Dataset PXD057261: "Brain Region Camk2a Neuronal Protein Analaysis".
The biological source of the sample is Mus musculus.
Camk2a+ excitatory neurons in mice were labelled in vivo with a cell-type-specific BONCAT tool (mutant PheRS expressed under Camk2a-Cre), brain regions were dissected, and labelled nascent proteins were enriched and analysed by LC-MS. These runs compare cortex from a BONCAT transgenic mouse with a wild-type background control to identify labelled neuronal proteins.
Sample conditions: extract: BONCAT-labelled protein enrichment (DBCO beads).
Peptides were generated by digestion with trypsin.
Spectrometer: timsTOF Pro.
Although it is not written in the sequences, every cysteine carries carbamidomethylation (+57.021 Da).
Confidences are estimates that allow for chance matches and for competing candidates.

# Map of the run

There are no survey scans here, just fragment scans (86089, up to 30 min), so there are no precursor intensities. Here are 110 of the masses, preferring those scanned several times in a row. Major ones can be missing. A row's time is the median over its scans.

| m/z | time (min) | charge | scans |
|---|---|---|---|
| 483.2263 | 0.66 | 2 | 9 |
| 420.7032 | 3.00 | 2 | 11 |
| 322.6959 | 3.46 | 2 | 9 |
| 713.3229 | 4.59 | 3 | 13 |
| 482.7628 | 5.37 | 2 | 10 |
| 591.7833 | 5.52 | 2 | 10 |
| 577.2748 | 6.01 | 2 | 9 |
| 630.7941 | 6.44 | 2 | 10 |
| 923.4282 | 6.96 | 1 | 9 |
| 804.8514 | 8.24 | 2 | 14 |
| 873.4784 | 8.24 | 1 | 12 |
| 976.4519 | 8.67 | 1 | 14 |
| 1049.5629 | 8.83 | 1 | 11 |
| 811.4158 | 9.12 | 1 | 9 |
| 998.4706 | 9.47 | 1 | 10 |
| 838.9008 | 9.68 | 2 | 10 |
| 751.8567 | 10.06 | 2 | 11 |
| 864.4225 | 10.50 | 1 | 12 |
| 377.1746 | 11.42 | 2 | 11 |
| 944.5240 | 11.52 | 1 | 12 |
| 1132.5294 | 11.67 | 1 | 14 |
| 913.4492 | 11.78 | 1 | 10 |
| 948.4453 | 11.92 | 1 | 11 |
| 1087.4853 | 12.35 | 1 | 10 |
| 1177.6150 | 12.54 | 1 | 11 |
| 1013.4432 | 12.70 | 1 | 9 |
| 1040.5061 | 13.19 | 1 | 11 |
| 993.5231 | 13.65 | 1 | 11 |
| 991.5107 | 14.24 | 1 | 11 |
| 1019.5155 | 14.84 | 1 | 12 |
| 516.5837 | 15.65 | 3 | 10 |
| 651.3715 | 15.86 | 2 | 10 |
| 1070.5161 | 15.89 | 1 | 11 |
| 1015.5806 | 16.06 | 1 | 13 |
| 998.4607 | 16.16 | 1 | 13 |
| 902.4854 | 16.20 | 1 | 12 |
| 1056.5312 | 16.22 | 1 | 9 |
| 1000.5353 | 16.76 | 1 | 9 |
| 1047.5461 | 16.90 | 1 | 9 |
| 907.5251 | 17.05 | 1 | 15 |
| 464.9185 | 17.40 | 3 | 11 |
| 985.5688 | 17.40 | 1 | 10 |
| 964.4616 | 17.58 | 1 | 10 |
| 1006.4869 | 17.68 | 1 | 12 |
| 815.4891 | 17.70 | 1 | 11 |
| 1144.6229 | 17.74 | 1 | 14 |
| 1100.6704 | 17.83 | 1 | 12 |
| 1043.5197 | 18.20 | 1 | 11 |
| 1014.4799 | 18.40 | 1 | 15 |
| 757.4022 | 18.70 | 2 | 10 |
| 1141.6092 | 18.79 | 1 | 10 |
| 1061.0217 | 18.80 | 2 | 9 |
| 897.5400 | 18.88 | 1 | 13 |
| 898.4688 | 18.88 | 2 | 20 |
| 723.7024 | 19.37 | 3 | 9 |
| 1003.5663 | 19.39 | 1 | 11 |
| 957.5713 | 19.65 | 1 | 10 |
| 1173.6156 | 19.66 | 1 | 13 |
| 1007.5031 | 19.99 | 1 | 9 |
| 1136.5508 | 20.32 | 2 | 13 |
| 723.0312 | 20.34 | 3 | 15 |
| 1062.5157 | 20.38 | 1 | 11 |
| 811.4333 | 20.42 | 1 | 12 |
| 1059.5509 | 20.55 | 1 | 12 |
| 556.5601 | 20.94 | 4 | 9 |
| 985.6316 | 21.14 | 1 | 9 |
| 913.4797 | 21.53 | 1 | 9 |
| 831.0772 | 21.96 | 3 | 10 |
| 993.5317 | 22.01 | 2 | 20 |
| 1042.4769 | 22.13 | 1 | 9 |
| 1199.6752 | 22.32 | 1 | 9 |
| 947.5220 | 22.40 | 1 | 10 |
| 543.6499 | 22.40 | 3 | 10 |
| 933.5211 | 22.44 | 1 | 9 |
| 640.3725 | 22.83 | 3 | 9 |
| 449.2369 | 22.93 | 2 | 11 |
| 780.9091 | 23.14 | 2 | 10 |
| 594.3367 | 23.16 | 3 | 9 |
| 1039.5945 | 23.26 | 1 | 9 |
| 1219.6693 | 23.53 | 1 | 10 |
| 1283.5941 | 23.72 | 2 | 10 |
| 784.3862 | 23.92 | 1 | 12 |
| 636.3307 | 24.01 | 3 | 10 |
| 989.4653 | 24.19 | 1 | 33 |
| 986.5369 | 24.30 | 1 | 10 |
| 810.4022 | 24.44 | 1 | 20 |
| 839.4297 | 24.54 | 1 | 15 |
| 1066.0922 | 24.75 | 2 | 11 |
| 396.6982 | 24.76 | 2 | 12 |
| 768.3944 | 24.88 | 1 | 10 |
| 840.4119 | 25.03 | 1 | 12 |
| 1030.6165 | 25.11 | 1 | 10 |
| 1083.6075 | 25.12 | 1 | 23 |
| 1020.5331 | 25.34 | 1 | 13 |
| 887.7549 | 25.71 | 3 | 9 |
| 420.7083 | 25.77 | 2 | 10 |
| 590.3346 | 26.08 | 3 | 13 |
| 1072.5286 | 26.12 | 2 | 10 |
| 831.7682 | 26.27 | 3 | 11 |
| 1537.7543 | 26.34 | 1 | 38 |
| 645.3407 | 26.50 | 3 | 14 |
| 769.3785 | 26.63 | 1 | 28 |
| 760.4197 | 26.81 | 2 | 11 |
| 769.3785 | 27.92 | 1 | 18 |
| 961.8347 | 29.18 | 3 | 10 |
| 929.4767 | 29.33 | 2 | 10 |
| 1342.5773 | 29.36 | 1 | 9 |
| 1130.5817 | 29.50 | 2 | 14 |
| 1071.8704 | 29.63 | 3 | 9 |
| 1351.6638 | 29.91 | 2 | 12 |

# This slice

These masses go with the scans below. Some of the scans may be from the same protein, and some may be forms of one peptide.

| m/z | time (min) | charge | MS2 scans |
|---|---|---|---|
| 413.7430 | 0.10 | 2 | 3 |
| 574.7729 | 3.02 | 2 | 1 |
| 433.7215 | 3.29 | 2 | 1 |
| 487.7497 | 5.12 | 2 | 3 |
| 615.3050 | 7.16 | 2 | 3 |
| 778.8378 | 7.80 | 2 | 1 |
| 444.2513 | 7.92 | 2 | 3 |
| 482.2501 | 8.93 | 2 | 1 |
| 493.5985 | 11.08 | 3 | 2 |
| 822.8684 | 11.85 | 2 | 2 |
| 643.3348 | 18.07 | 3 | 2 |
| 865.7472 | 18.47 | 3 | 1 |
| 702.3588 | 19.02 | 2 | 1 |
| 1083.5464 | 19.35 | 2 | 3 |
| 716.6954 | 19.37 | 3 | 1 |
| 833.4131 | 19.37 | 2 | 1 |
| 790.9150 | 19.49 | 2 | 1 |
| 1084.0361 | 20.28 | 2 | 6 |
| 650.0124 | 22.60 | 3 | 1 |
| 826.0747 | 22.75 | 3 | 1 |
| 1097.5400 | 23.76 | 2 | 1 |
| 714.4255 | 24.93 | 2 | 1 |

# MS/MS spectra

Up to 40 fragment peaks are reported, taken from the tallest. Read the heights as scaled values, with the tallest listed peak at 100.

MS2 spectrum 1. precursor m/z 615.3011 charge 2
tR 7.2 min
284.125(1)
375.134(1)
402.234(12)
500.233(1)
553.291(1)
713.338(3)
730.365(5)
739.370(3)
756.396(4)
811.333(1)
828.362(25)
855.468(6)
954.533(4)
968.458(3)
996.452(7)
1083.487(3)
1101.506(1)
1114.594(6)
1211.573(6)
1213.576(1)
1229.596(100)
Peaks accounted for: 402.234 [y4] | 1101.506 [y10] | 828.362 [b7] | 996.452 [b9 +PA] | 1083.487 [b10 +S] | 811.333 [b7-NH3] | 968.458 [a9] | 1229.596 [parent]
Suggested sequence: KLDSCSHPASK (90%)

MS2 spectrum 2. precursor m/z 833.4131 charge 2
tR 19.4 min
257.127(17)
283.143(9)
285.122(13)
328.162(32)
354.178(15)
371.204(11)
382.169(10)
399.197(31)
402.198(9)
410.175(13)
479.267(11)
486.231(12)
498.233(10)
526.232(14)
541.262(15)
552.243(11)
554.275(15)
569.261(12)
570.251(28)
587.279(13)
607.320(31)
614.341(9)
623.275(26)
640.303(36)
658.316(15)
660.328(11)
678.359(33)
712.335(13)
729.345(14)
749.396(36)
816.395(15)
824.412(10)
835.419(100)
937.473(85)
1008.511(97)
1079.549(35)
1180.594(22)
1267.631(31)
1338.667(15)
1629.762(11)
Peaks accounted for: 479.267 [y4] | 607.320 [y5 +Q] | 678.359 [y6 +A] | 749.396 [y7 +A] | 937.473 [y9 +TS] | 1008.511 [y10 +A] | 1079.549 [y11 +A] | 1180.594 [y12 +T] | 1267.631 [y13 +S] | 1338.667 [y14 +A] | 257.127 [b3 +AAN] | 328.162 [b4 +A] | 399.197 [b5 +A] | 486.231 [b6 +S] | 587.279 [b7 +T] | 658.316 [b8 +A] | 729.345 [b9 +A] | 382.169 [b5-NH3] | 570.251 [b7-NH3] | 640.303 [b8-H2O] | 712.335 [b9-NH3] | 371.204 [a5] | 824.412 [parent-H2O²⁺]
Suggested sequence: AANAASTAATSAAQNAFK (99%)

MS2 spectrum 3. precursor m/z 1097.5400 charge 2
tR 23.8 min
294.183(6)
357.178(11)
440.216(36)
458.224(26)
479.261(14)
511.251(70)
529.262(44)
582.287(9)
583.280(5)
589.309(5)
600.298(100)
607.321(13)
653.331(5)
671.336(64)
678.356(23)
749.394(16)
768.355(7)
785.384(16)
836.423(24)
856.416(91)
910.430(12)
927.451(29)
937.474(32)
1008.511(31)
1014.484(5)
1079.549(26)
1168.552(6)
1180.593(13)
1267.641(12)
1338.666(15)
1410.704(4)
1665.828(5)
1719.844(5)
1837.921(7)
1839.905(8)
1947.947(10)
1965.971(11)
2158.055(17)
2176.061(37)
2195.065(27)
Relative to scan 2, the neutral mass is about 528.25 Da heavier. Recurring here: scan 2's y6, y7, y9, y10, y11, y12, y13 and y14. Moved by the same mass: that scan's b3 to 785.384 (b8 here), b4 to 856.416 (b9 here), b5 to 927.451 (b10 here), b6 to 1014.484 (b11 here).
Peaks accounted for: 294.183 [y2 +FK] | 479.261 [y4 +NA] | 607.321 [y5 +Q] | 678.356 [y6 +A] | 749.394 [y7 +A] | 836.423 [y8 +S] | 937.474 [y9 +T] | 1008.511 [y10 +A] | 1079.549 [y11 +A] | 1180.593 [y12 +T] | 1267.641 [y13 +S] | 1338.666 [y14 +A] | 1665.828 [y18] | 1837.921 [y20 +TA] | 1965.971 [y21 +Q] | 357.178 [b3 +(+27.99)-TVQ] | 458.224 [b4 +T] | 529.262 [b5 +A] | 600.298 [b6 +A] | 671.336 [b7 +A] | 785.384 [b8 +N] | 856.416 [b9 +A] | 927.451 [b10 +A] | 1014.484 [b11 +S] | 1719.844 [y19-NH3] | 1947.947 [y21-H2O] | 440.216 [b4-H2O] | 511.251 [b5-H2O] | 582.287 [b6-H2O] | 653.331 [b7-H2O] | 768.355 [b8-NH3] | 910.430 [b10-NH3] | 1168.552 [b13-H2O]
Suggested sequence: (+27.99)-TVQTAAANAASTAATSAAQNAFK (90%)

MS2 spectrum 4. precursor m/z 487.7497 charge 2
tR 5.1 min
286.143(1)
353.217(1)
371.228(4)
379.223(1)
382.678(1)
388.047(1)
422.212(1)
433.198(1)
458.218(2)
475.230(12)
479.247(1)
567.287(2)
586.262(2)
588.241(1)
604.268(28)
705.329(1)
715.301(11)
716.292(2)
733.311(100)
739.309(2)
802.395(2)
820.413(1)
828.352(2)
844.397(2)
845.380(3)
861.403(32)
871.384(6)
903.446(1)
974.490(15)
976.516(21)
Peaks accounted for: 475.230 [y4] | 604.268 [y5 +E] | 733.311 [y6 +E] | 861.403 [y7 +K] | 371.228 [b3 +LKE] | 586.262 [y5-H2O] | 715.301 [y6-H2O] | 716.292 [y6-NH3] | 353.217 [b3-H2O] | 974.490 [parent]
Suggested sequence: LKEEGNER (99%)

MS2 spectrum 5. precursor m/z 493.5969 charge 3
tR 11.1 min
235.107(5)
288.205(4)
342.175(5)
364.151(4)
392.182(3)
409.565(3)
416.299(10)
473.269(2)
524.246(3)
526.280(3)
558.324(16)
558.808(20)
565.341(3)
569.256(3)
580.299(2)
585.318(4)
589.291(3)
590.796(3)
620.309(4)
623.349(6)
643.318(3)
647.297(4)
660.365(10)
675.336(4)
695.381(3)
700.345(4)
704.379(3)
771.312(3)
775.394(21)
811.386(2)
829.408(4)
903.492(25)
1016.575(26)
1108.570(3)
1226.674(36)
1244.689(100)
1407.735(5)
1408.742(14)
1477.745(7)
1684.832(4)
Peaks accounted for: 416.299 [y3 +LRK] | 660.365 [y5 +ED] | 775.394 [y6 +D] | 903.492 [y7 +K] | 1016.575 [y8 +L] | 558.324 [y9²⁺ +V] | 1244.689 [y10 +E] | 1407.735 [y11 +Y] | 704.379 [y11²⁺] | 235.107 [b2 +AY] | 364.151 [b3 +E] | 1226.674 [y10-H2O] | 695.381 [y11-H2O²⁺] | 392.182 [internal-YEV]
Suggested sequence: AYEVLKDEDLRK (99%)

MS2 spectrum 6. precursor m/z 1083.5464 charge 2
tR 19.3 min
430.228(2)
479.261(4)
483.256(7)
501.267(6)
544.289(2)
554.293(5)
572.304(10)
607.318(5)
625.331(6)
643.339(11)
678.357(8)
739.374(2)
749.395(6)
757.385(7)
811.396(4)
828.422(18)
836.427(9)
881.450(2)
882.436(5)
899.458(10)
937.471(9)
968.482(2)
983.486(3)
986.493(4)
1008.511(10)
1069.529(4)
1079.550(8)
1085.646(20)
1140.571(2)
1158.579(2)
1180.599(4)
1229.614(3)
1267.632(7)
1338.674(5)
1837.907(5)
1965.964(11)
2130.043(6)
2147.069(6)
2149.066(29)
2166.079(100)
Relative to scan 3, the neutral mass is about 27.99 Da lighter. Shared peaks include scan 3's y9, y10, y11, y12, y13, y14, y20 and y21. Shifted by that mass: scan 3's b4 to 430.228, b5 to 501.267, b6 to 572.304, b7 to 643.339, b8 to 757.385.
Peaks accounted for: 479.261 [y4] | 607.318 [y5 +Q] | 678.357 [y6 +A] | 749.395 [y7 +A] | 836.427 [y8 +S] | 937.471 [y9 +T] | 1008.511 [y10 +A] | 1079.550 [y11 +A] | 1180.599 [y12 +T] | 1267.632 [y13 +S] | 1338.674 [y14 +A] | 1837.907 [y20] | 1965.964 [y21 +Q] | 983.486 [y21²⁺] | 430.228 [b4] | 501.267 [b5 +A] | 572.304 [b6 +A] | 643.339 [b7 +A] | 757.385 [b8 +N] | 828.422 [b9 +A] | 899.458 [b10 +A] | 986.493 [b11 +S] | 1158.579 [b13 +TA] | 1229.614 [b14 +A] | 483.256 [b5-H2O] | 554.293 [b6-H2O] | 625.331 [b7-H2O] | 739.374 [b8-H2O] | 811.396 [b9-NH3] | 881.450 [b10-H2O] | 882.436 [b10-NH3] | 968.482 [b11-H2O] | 1069.529 [b12-H2O] | 1140.571 [b13-H2O] | 2166.079 [parent]
Suggested sequence: TVQTAAANAASTAATSAAQNAFK (99%)

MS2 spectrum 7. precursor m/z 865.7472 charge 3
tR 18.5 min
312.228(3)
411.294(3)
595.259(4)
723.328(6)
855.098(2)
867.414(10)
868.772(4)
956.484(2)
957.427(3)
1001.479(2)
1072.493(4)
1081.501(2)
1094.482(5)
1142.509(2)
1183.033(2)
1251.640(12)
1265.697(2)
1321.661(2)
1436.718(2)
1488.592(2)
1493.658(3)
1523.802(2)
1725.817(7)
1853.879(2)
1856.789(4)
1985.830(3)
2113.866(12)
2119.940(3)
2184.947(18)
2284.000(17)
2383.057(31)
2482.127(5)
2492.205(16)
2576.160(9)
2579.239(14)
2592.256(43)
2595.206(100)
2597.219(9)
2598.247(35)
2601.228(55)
Peaks accounted for: 595.259 [y4] | 723.328 [y5 +Q] | 957.427 [y7 +SF] | 1488.592 [y12] | 1856.789 [y15 +RPD] | 2113.866 [y17 +EQ] | 2184.947 [y18 +A] | 2284.000 [y19 +V] | 1142.509 [y19²⁺] | 2383.057 [y20 +V] | 2482.127 [y21 +V] | 312.228 [b3 +IVV] | 411.294 [b4 +V] | 1265.697 [b12] | 1725.817 [b16] | 1183.033 [y20-H2O²⁺] | 2595.206 [parent]
Suggested sequence: IVVVAEQRPDASEEDSFQWM(+15.99)SR (99%)

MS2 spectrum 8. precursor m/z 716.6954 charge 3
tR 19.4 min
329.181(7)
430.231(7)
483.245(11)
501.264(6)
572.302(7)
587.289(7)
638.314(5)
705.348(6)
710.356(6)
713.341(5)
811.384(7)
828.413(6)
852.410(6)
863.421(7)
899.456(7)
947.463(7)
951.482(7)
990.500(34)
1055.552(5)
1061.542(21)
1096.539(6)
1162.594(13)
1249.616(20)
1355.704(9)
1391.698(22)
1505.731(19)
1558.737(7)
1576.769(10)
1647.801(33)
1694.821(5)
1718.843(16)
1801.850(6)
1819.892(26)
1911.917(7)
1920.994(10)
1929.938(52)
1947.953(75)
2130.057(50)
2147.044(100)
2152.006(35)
Peaks accounted for: 990.500 [y10] | 1061.542 [y11 +A] | 1162.594 [y12 +T] | 1249.616 [y13 +S] | 1391.698 [y15 +AA] | 1505.731 [y16 +N] | 1576.769 [y17 +A] | 1647.801 [y18 +A] | 1718.843 [y19 +A] | 1819.892 [y20 +T] | 1947.953 [y21 +Q] | 329.181 [b3 +TVQ] | 430.231 [b4 +T] | 501.264 [b5 +A] | 572.302 [b6 +A] | 828.413 [b9 +ANA] | 899.456 [b10 +A] | 1929.938 [y21-H2O] | 811.384 [b9-NH3]
Suggested sequence: TVQTAAANAASTAAT(-18.01)SAAQNAFK (45%) or TVQTAAANAASTAATS(-18.01)AAQNAFK (35%)

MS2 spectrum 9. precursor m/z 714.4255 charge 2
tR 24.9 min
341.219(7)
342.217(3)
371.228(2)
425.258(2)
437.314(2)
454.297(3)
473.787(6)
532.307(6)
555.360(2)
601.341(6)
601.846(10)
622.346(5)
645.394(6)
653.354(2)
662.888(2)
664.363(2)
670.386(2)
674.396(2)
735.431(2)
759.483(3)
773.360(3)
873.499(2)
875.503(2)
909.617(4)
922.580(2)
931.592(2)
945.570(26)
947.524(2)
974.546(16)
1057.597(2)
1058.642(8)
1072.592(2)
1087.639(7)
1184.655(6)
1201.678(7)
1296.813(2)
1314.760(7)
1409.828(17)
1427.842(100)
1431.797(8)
Peaks accounted for: 532.307 [y4] | 645.394 [y5 +L] | 873.499 [y7 +DI] | 974.546 [y8 +T] | 1087.639 [y9 +L] | 1201.678 [y10 +N] | 601.341 [y10²⁺] | 1314.760 [y11 +I] | 341.219 [b3 +LIN] | 454.297 [b4 +L] | 555.360 [b5 +T] | 670.386 [b6 +D] | 371.228 [y6-NH3²⁺] | 1184.655 [y10-NH3] | 653.354 [b6-NH3] | 1427.842 [parent]
Suggested sequence: LINLTDILKQEK (99%)

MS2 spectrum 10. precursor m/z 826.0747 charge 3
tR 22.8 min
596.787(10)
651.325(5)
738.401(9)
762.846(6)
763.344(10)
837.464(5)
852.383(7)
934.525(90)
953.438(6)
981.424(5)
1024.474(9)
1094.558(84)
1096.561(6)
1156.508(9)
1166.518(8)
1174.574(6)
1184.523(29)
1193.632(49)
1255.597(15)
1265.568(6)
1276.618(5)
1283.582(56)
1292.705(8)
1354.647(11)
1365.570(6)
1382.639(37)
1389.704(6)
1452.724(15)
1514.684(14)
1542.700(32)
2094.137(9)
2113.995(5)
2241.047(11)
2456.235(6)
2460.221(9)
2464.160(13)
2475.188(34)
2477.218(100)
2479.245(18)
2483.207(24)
Peaks accounted for: 738.401 [y6] | 837.464 [y7 +V] | 934.525 [y8 +P] | 1094.558 [y9 +C] | 1193.632 [y10 +V] | 1292.705 [y11 +V] | 1452.724 [y12 +C] | 651.325 [b5] | 852.383 [b8 +GSG] | 953.438 [b9 +T] | 1024.474 [b10 +A] | 1184.523 [b11 +C] | 1283.582 [b12 +V] | 1382.639 [b13 +V] | 1542.700 [b14 +C] | 1166.518 [b11-H2O] | 1265.568 [b12-H2O] | 762.846 [b14-H2O²⁺] | 1156.508 [a11] | 1354.647 [a13] | 1514.684 [a14] | 763.344 [b14-H2O²⁺ iso1]
Suggested sequence: VKEM(+15.99)FGSGTACVVCPVSDILYK (90%)

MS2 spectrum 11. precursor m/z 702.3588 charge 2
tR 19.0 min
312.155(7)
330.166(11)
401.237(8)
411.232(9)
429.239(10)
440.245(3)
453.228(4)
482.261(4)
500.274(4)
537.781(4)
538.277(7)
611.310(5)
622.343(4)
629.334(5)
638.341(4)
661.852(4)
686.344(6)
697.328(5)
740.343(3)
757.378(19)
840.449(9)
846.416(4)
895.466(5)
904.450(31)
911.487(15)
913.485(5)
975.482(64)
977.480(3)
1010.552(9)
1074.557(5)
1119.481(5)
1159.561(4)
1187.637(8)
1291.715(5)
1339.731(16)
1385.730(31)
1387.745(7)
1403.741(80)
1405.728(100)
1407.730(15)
Peaks accounted for: 686.344 [y5] | 757.378 [y6 +A] | 904.450 [y7 +F] | 975.482 [y8 +A] | 1074.557 [y9 +V] | 537.781 [y9²⁺] | 1187.637 [y10 +L] | 330.166 [b3 +ESL] | 429.239 [b4 +V] | 500.274 [b5 +A] | 622.343 [y5-CH4SO] | 840.449 [y7-CH4SO] | 911.487 [y8-CH4SO] | 1010.552 [y9-CH4SO] | 312.155 [b3-H2O] | 411.232 [b4-H2O] | 482.261 [b5-H2O] | 629.334 [b6-H2O]
Suggested sequence: ESLVAFAM(+15.99)QHVR (98%)

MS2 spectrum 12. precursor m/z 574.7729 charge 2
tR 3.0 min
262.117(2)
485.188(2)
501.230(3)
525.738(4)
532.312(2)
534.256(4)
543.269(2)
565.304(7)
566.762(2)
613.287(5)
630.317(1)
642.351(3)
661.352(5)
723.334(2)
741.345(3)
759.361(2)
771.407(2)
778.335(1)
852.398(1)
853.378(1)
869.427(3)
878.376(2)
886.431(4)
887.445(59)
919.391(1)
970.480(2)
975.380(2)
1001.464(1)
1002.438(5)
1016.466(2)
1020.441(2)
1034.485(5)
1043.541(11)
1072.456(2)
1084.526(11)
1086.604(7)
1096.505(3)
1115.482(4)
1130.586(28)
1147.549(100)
Peaks accounted for: 532.312 [y4] | 661.352 [y5 +E] | 887.445 [y7 +PE] | 1034.485 [y8 +M(+15.99)] | 1002.438 [b8] | 869.427 [y7-H2O] | 970.480 [y8-CH4SO] | 1016.466 [y8-H2O] | 485.188 [internal-PEEE] | 613.287 [internal-PEEEK] | 741.345 [internal-PEEEKQ]
Suggested sequence: NM(+15.99)PEEEKQK (90%)

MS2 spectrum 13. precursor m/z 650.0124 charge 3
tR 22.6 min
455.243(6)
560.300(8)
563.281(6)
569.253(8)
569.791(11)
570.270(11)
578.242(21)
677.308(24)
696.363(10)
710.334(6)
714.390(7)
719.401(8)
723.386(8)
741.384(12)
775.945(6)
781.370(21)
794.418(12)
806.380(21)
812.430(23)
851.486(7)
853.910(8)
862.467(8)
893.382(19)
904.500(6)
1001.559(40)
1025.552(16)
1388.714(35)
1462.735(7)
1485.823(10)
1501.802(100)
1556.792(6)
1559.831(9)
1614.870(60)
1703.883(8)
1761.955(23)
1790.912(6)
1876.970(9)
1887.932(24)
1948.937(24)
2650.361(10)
Peaks accounted for: 904.500 [y7] | 1001.559 [y8 +P] | 1388.714 [y11 +SYH] | 1501.802 [y12 +L] | 1614.870 [y13 +I] | 1761.955 [y14 +F] | 1876.970 [y15 +D] | 560.300 [b5]
Suggested sequence: ADFILSYHPPIFRPM(+15.99)K (90%)

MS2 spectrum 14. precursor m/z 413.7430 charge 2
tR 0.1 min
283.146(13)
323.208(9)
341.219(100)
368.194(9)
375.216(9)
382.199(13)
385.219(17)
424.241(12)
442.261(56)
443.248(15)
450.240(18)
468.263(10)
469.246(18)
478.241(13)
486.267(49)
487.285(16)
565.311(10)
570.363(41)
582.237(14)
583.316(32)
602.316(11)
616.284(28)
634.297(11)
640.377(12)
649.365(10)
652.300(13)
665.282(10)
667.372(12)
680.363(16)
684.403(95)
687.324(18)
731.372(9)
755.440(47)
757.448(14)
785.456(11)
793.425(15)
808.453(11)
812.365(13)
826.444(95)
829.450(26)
Peaks accounted for: 341.219 [y3 +PPK] | 442.261 [y4 +T] | 570.363 [y5 +K] | 684.403 [y6 +N] | 755.440 [y7 +A] | 385.219 [b4] | 486.267 [b5 +T] | 583.316 [b6 +P] | 680.363 [b7 +P] | 323.208 [y3-H2O] | 667.372 [y6-NH3] | 368.194 [b4-NH3] | 468.263 [b5-H2O] | 469.246 [b5-NH3] | 565.311 [b6-H2O]
Suggested sequence: AANKTPPK (99%)

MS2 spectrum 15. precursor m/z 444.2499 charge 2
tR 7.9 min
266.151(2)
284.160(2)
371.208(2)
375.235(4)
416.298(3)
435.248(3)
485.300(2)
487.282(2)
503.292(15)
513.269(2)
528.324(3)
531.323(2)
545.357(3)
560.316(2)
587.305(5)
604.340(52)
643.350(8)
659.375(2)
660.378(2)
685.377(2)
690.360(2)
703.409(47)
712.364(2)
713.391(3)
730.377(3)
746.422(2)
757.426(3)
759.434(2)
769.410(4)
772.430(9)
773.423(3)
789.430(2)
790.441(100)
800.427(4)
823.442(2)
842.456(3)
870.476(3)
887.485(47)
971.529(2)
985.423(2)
Peaks accounted for: 375.235 [y3 +VTR] | 503.292 [y4 +Q] | 604.340 [y5 +T] | 703.409 [y6 +V] | 790.441 [y7 +S] | 284.160 [b3 +PSV] | 513.269 [b5 +TQ] | 772.430 [y7-H2O] | 266.151 [b3-H2O] | 435.248 [parent-H2O²⁺]
Suggested sequence: PSVTQVTR (99%)

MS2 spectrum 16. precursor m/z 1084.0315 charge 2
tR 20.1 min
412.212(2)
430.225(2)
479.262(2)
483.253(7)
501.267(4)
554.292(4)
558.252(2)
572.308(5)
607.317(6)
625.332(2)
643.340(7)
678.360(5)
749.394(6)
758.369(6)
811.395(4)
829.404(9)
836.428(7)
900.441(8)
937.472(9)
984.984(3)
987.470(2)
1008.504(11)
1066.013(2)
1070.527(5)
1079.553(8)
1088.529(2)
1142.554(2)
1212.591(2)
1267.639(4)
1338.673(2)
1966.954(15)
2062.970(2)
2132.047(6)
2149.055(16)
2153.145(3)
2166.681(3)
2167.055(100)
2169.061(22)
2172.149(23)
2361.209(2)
Against scan 6, the neutral mass is about 0.97 Da heavier. Shared peaks include that scan's y6, y7, y8, y9, y10, y11, y13 and y14. Shifted by that mass: scan 6's b8 to 758.369, b9 to 829.404, b10 to 900.441, b11 to 987.470, y21 to 1966.954.
Peaks accounted for: 479.262 [y4] | 607.317 [y5 +Q] | 678.360 [y6 +A] | 749.394 [y7 +A] | 836.428 [y8 +S] | 937.472 [y9 +T] | 1008.504 [y10 +A] | 1079.553 [y11 +A] | 1267.639 [y13 +ST] | 1338.673 [y14 +A] | 1966.954 [y21] | 430.225 [b4] | 501.267 [b5 +A] | 572.308 [b6 +A] | 643.340 [b7 +A] | 758.369 [b8 +N(+0.98)] | 829.404 [b9 +A] | 900.441 [b10 +A] | 987.470 [b11 +S] | 1088.529 [b12 +T] | 412.212 [b4-H2O] | 483.253 [b5-H2O] | 554.292 [b6-H2O] | 625.332 [b7-H2O] | 811.395 [b9-H2O] | 1070.527 [b12-H2O] | 1142.554 [b13-NH3] | 1212.591 [b14-H2O] | 2167.055 [parent]
Suggested sequence: TVQTAAAN(+0.98)AASTAATSAAQNAFK (99%)

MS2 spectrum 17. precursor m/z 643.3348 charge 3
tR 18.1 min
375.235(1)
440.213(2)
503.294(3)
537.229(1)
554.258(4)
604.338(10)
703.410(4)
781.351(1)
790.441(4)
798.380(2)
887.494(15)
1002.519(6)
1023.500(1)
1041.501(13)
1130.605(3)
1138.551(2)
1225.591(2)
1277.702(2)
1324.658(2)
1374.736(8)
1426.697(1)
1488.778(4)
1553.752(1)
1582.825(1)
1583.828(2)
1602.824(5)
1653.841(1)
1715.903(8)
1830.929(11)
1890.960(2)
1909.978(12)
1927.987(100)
Relative to scan 15, this peptide measures about 1040.50 Da heavier. Recurring here: scan 15's y3, y4, y5, y6 and y7. Shifted by that mass: scan 15's b3 to 1324.658 (b12 here), b5 to 1553.752 (b14 here).
Peaks accounted for: 375.235 [y3 +VTR] | 503.294 [y4 +Q] | 604.338 [y5 +T] | 703.410 [y6 +V] | 790.441 [y7 +S] | 887.494 [y8 +P] | 1002.519 [y9 +D] | 1130.605 [y10 +K] | 1374.736 [y12 +PF] | 1488.778 [y13 +N] | 1602.824 [y14 +N] | 1715.903 [y15 +L] | 1830.929 [y16 +D] | 440.213 [b4] | 554.258 [b5 +N] | 798.380 [b7 +PF] | 1041.501 [b9 +KD] | 1138.551 [b10 +P] | 1225.591 [b11 +S] | 1324.658 [b12 +V] | 1553.752 [b14 +TQ] | 537.229 [b5-NH3] | 781.351 [b7-NH3] | 1023.500 [b9-H2O] | 1927.987 [parent]
Suggested sequence: PDLNNPFKDPSVTQVTR (99%)

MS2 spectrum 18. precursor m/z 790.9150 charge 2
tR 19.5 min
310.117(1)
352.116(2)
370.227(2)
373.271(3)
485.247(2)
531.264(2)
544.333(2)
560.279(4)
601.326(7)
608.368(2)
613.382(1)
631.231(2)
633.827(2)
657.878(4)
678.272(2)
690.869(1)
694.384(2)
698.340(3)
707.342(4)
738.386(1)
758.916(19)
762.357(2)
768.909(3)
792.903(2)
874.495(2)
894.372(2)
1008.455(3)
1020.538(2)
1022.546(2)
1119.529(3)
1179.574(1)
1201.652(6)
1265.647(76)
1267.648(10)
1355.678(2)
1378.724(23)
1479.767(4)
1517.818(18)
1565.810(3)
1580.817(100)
Peaks accounted for: 874.495 [y7] | 1265.647 [y10 +PM(+15.99)F] | 1378.724 [y11 +L] | 1479.767 [y12 +T] | 560.279 [b5] | 707.342 [b6 +F] | 1201.652 [y10-CH4SO] | 758.916 [parent-CH4SO²⁺] | 1580.817 [parent]
Suggested sequence: TTLPM(+15.99)FDKEELLK (90%)

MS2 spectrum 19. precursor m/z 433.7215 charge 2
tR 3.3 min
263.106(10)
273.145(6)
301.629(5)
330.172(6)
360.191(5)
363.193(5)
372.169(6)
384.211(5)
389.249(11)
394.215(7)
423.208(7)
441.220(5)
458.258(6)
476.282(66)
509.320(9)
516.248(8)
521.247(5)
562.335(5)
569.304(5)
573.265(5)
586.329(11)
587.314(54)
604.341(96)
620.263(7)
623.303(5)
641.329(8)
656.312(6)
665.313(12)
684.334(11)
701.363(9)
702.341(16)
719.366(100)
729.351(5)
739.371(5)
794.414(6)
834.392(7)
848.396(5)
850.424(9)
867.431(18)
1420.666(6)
Peaks accounted for: 389.249 [y4] | 476.282 [y5 +S] | 604.341 [y6 +Q] | 719.366 [y7 +D] | 360.191 [y7²⁺] | 263.106 [b2 +FD] | 586.329 [y6-H2O] | 587.314 [y6-NH3] | 701.363 [y7-H2O] | 702.341 [y7-NH3]
Suggested sequence: FDQSGKGK (99%)

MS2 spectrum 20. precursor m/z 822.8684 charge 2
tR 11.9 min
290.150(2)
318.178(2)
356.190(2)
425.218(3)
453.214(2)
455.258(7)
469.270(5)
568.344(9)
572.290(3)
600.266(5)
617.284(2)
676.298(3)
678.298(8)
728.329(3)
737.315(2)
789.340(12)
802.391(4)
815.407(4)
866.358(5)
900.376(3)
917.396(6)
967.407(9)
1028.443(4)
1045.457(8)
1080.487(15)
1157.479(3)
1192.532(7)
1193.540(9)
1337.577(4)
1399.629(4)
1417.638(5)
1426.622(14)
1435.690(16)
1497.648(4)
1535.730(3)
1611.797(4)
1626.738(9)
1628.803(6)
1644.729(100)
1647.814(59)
Peaks accounted for: 318.178 [y3 +NGK] | 1192.532 [y11] | 678.298 [y12²⁺ +Y] | 1426.622 [y13 +A] | 1497.648 [y14 +A] | 290.150 [b3 +FAA] | 453.214 [b4 +Y] | 1337.577 [y12-H2O] | 425.218 [a4] | 1644.729 [parent] | 1193.540 [y11 iso1]
Suggested sequence: FAAYVQQGDMESNGK (40%)

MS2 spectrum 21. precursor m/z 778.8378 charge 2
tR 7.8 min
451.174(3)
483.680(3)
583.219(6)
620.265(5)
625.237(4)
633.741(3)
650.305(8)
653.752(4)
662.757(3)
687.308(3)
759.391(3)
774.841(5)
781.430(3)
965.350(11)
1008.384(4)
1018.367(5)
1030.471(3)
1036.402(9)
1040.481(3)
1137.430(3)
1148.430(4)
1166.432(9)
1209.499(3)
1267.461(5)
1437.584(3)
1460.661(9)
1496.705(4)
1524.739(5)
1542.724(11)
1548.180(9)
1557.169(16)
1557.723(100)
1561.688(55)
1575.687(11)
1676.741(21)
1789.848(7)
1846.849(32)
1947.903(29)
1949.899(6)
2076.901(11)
Peaks accounted for: -
Suggested sequence: unassigned

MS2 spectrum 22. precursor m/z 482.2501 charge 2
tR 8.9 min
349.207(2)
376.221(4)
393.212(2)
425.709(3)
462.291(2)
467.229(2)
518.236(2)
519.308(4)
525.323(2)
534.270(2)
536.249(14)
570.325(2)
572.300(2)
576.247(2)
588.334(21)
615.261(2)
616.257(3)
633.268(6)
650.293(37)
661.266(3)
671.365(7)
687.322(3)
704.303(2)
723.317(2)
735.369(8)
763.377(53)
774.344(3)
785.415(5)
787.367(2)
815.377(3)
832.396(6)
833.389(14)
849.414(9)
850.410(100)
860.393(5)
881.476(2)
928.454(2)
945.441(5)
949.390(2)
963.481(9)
Peaks accounted for: 376.221 [y3 +TQK] | 536.249 [y4 +C] | 650.293 [y5 +N] | 763.377 [y6 +L] | 850.410 [y7 +S] | 425.709 [y7²⁺] | 518.236 [y4-H2O] | 633.268 [y5-NH3] | 832.396 [y7-H2O] | 833.389 [y7-NH3]
Suggested sequence: ISLNCTQK (99%)

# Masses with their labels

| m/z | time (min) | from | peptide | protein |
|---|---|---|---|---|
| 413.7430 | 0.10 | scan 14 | AANKTPPK | Tppp |
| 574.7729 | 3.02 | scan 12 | NM(+15.99)PEEEKQK | Ttc1 |
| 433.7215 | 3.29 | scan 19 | FDQSGKGK | Tppp |
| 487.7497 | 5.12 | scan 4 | LKEEGNER | Ttc1 |
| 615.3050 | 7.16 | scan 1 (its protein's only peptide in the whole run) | KLDSCSHPASK | Stra6 (rests on one peptide) |
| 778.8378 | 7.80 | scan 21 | not assigned | - |
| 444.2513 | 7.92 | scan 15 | PSVTQVTR | Scamp1 |
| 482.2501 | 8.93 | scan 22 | ISLNCTQK | Nif3l1 |
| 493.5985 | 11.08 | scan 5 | AYEVLKDEDLRK | Dnajc10 |
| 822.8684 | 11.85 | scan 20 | FAAYVQQGDMESNGK (only a guess) | - |
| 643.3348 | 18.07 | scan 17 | PDLNNPFKDPSVTQVTR | Scamp1 |
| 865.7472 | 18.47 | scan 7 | IVVVAEQRPDASEEDSFQWM(+15.99)SR | Dip2b |
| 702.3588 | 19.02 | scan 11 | ESLVAFAM(+15.99)QHVR | Dnajc10 |
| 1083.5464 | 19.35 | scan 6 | TVQTAAANAASTAATSAAQNAFK | Scamp1 |
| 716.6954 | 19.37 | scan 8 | TVQTAAANAASTAAT(-18.01)SAAQNAFK (only a guess) | Scamp1, if the peptide is right |
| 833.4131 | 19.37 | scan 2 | AANAASTAATSAAQNAFK | Scamp1 |
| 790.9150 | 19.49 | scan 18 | TTLPM(+15.99)FDKEELLK | Bcat1 |
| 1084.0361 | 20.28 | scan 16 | TVQTAAAN(+0.98)AASTAATSAAQNAFK | Scamp1 |
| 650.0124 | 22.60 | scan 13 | ADFILSYHPPIFRPM(+15.99)K | Nif3l1 |
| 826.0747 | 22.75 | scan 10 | VKEM(+15.99)FGSGTACVVCPVSDILYK | Bcat1 |
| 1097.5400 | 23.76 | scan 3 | (+27.99)-TVQTAAANAASTAATSAAQNAFK | Scamp1 |
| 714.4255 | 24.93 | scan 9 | LINLTDILKQEK | Pik3ca |

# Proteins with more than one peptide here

- Scans 2, 3, 6, 15, 16 and 17: 4 peptides of Secretory carrier-associated membrane protein 1 (Scamp1, Q8K021). These scans cover residues 12-28 and 312-334 of its 338 residues. Scan 8 may belong here too.
- Scans 4 and 12: 2 peptides of Tetratricopeptide repeat protein 1 (Ttc1, Q91Z38). These scans cover residues 103-111 and 119-126 of its 292 residues.
- Scans 5 and 11: 2 peptides of DnaJ homolog subfamily C member 10 (Dnajc10, Q9DC23). These scans cover residues 83-94 and 223-234 of its 793 residues.
- Scans 10 and 18: 2 peptides of Branched-chain-amino-acid aminotransferase, cytosolic (Bcat1, P24288). These scans cover residues 127-139 and 325-346 of its 386 residues.
- Scans 13 and 22: 2 peptides of NIF3-like protein 1 (Nif3l1, Q9EQ80). These scans cover residues 85-100 and 208-215 of its 376 residues.
- Scans 14 and 19: 2 peptides of Tubulin polymerization-promoting protein (Tppp, Q7TQD2). These scans cover residues 11-18 and 179-186 of its 218 residues.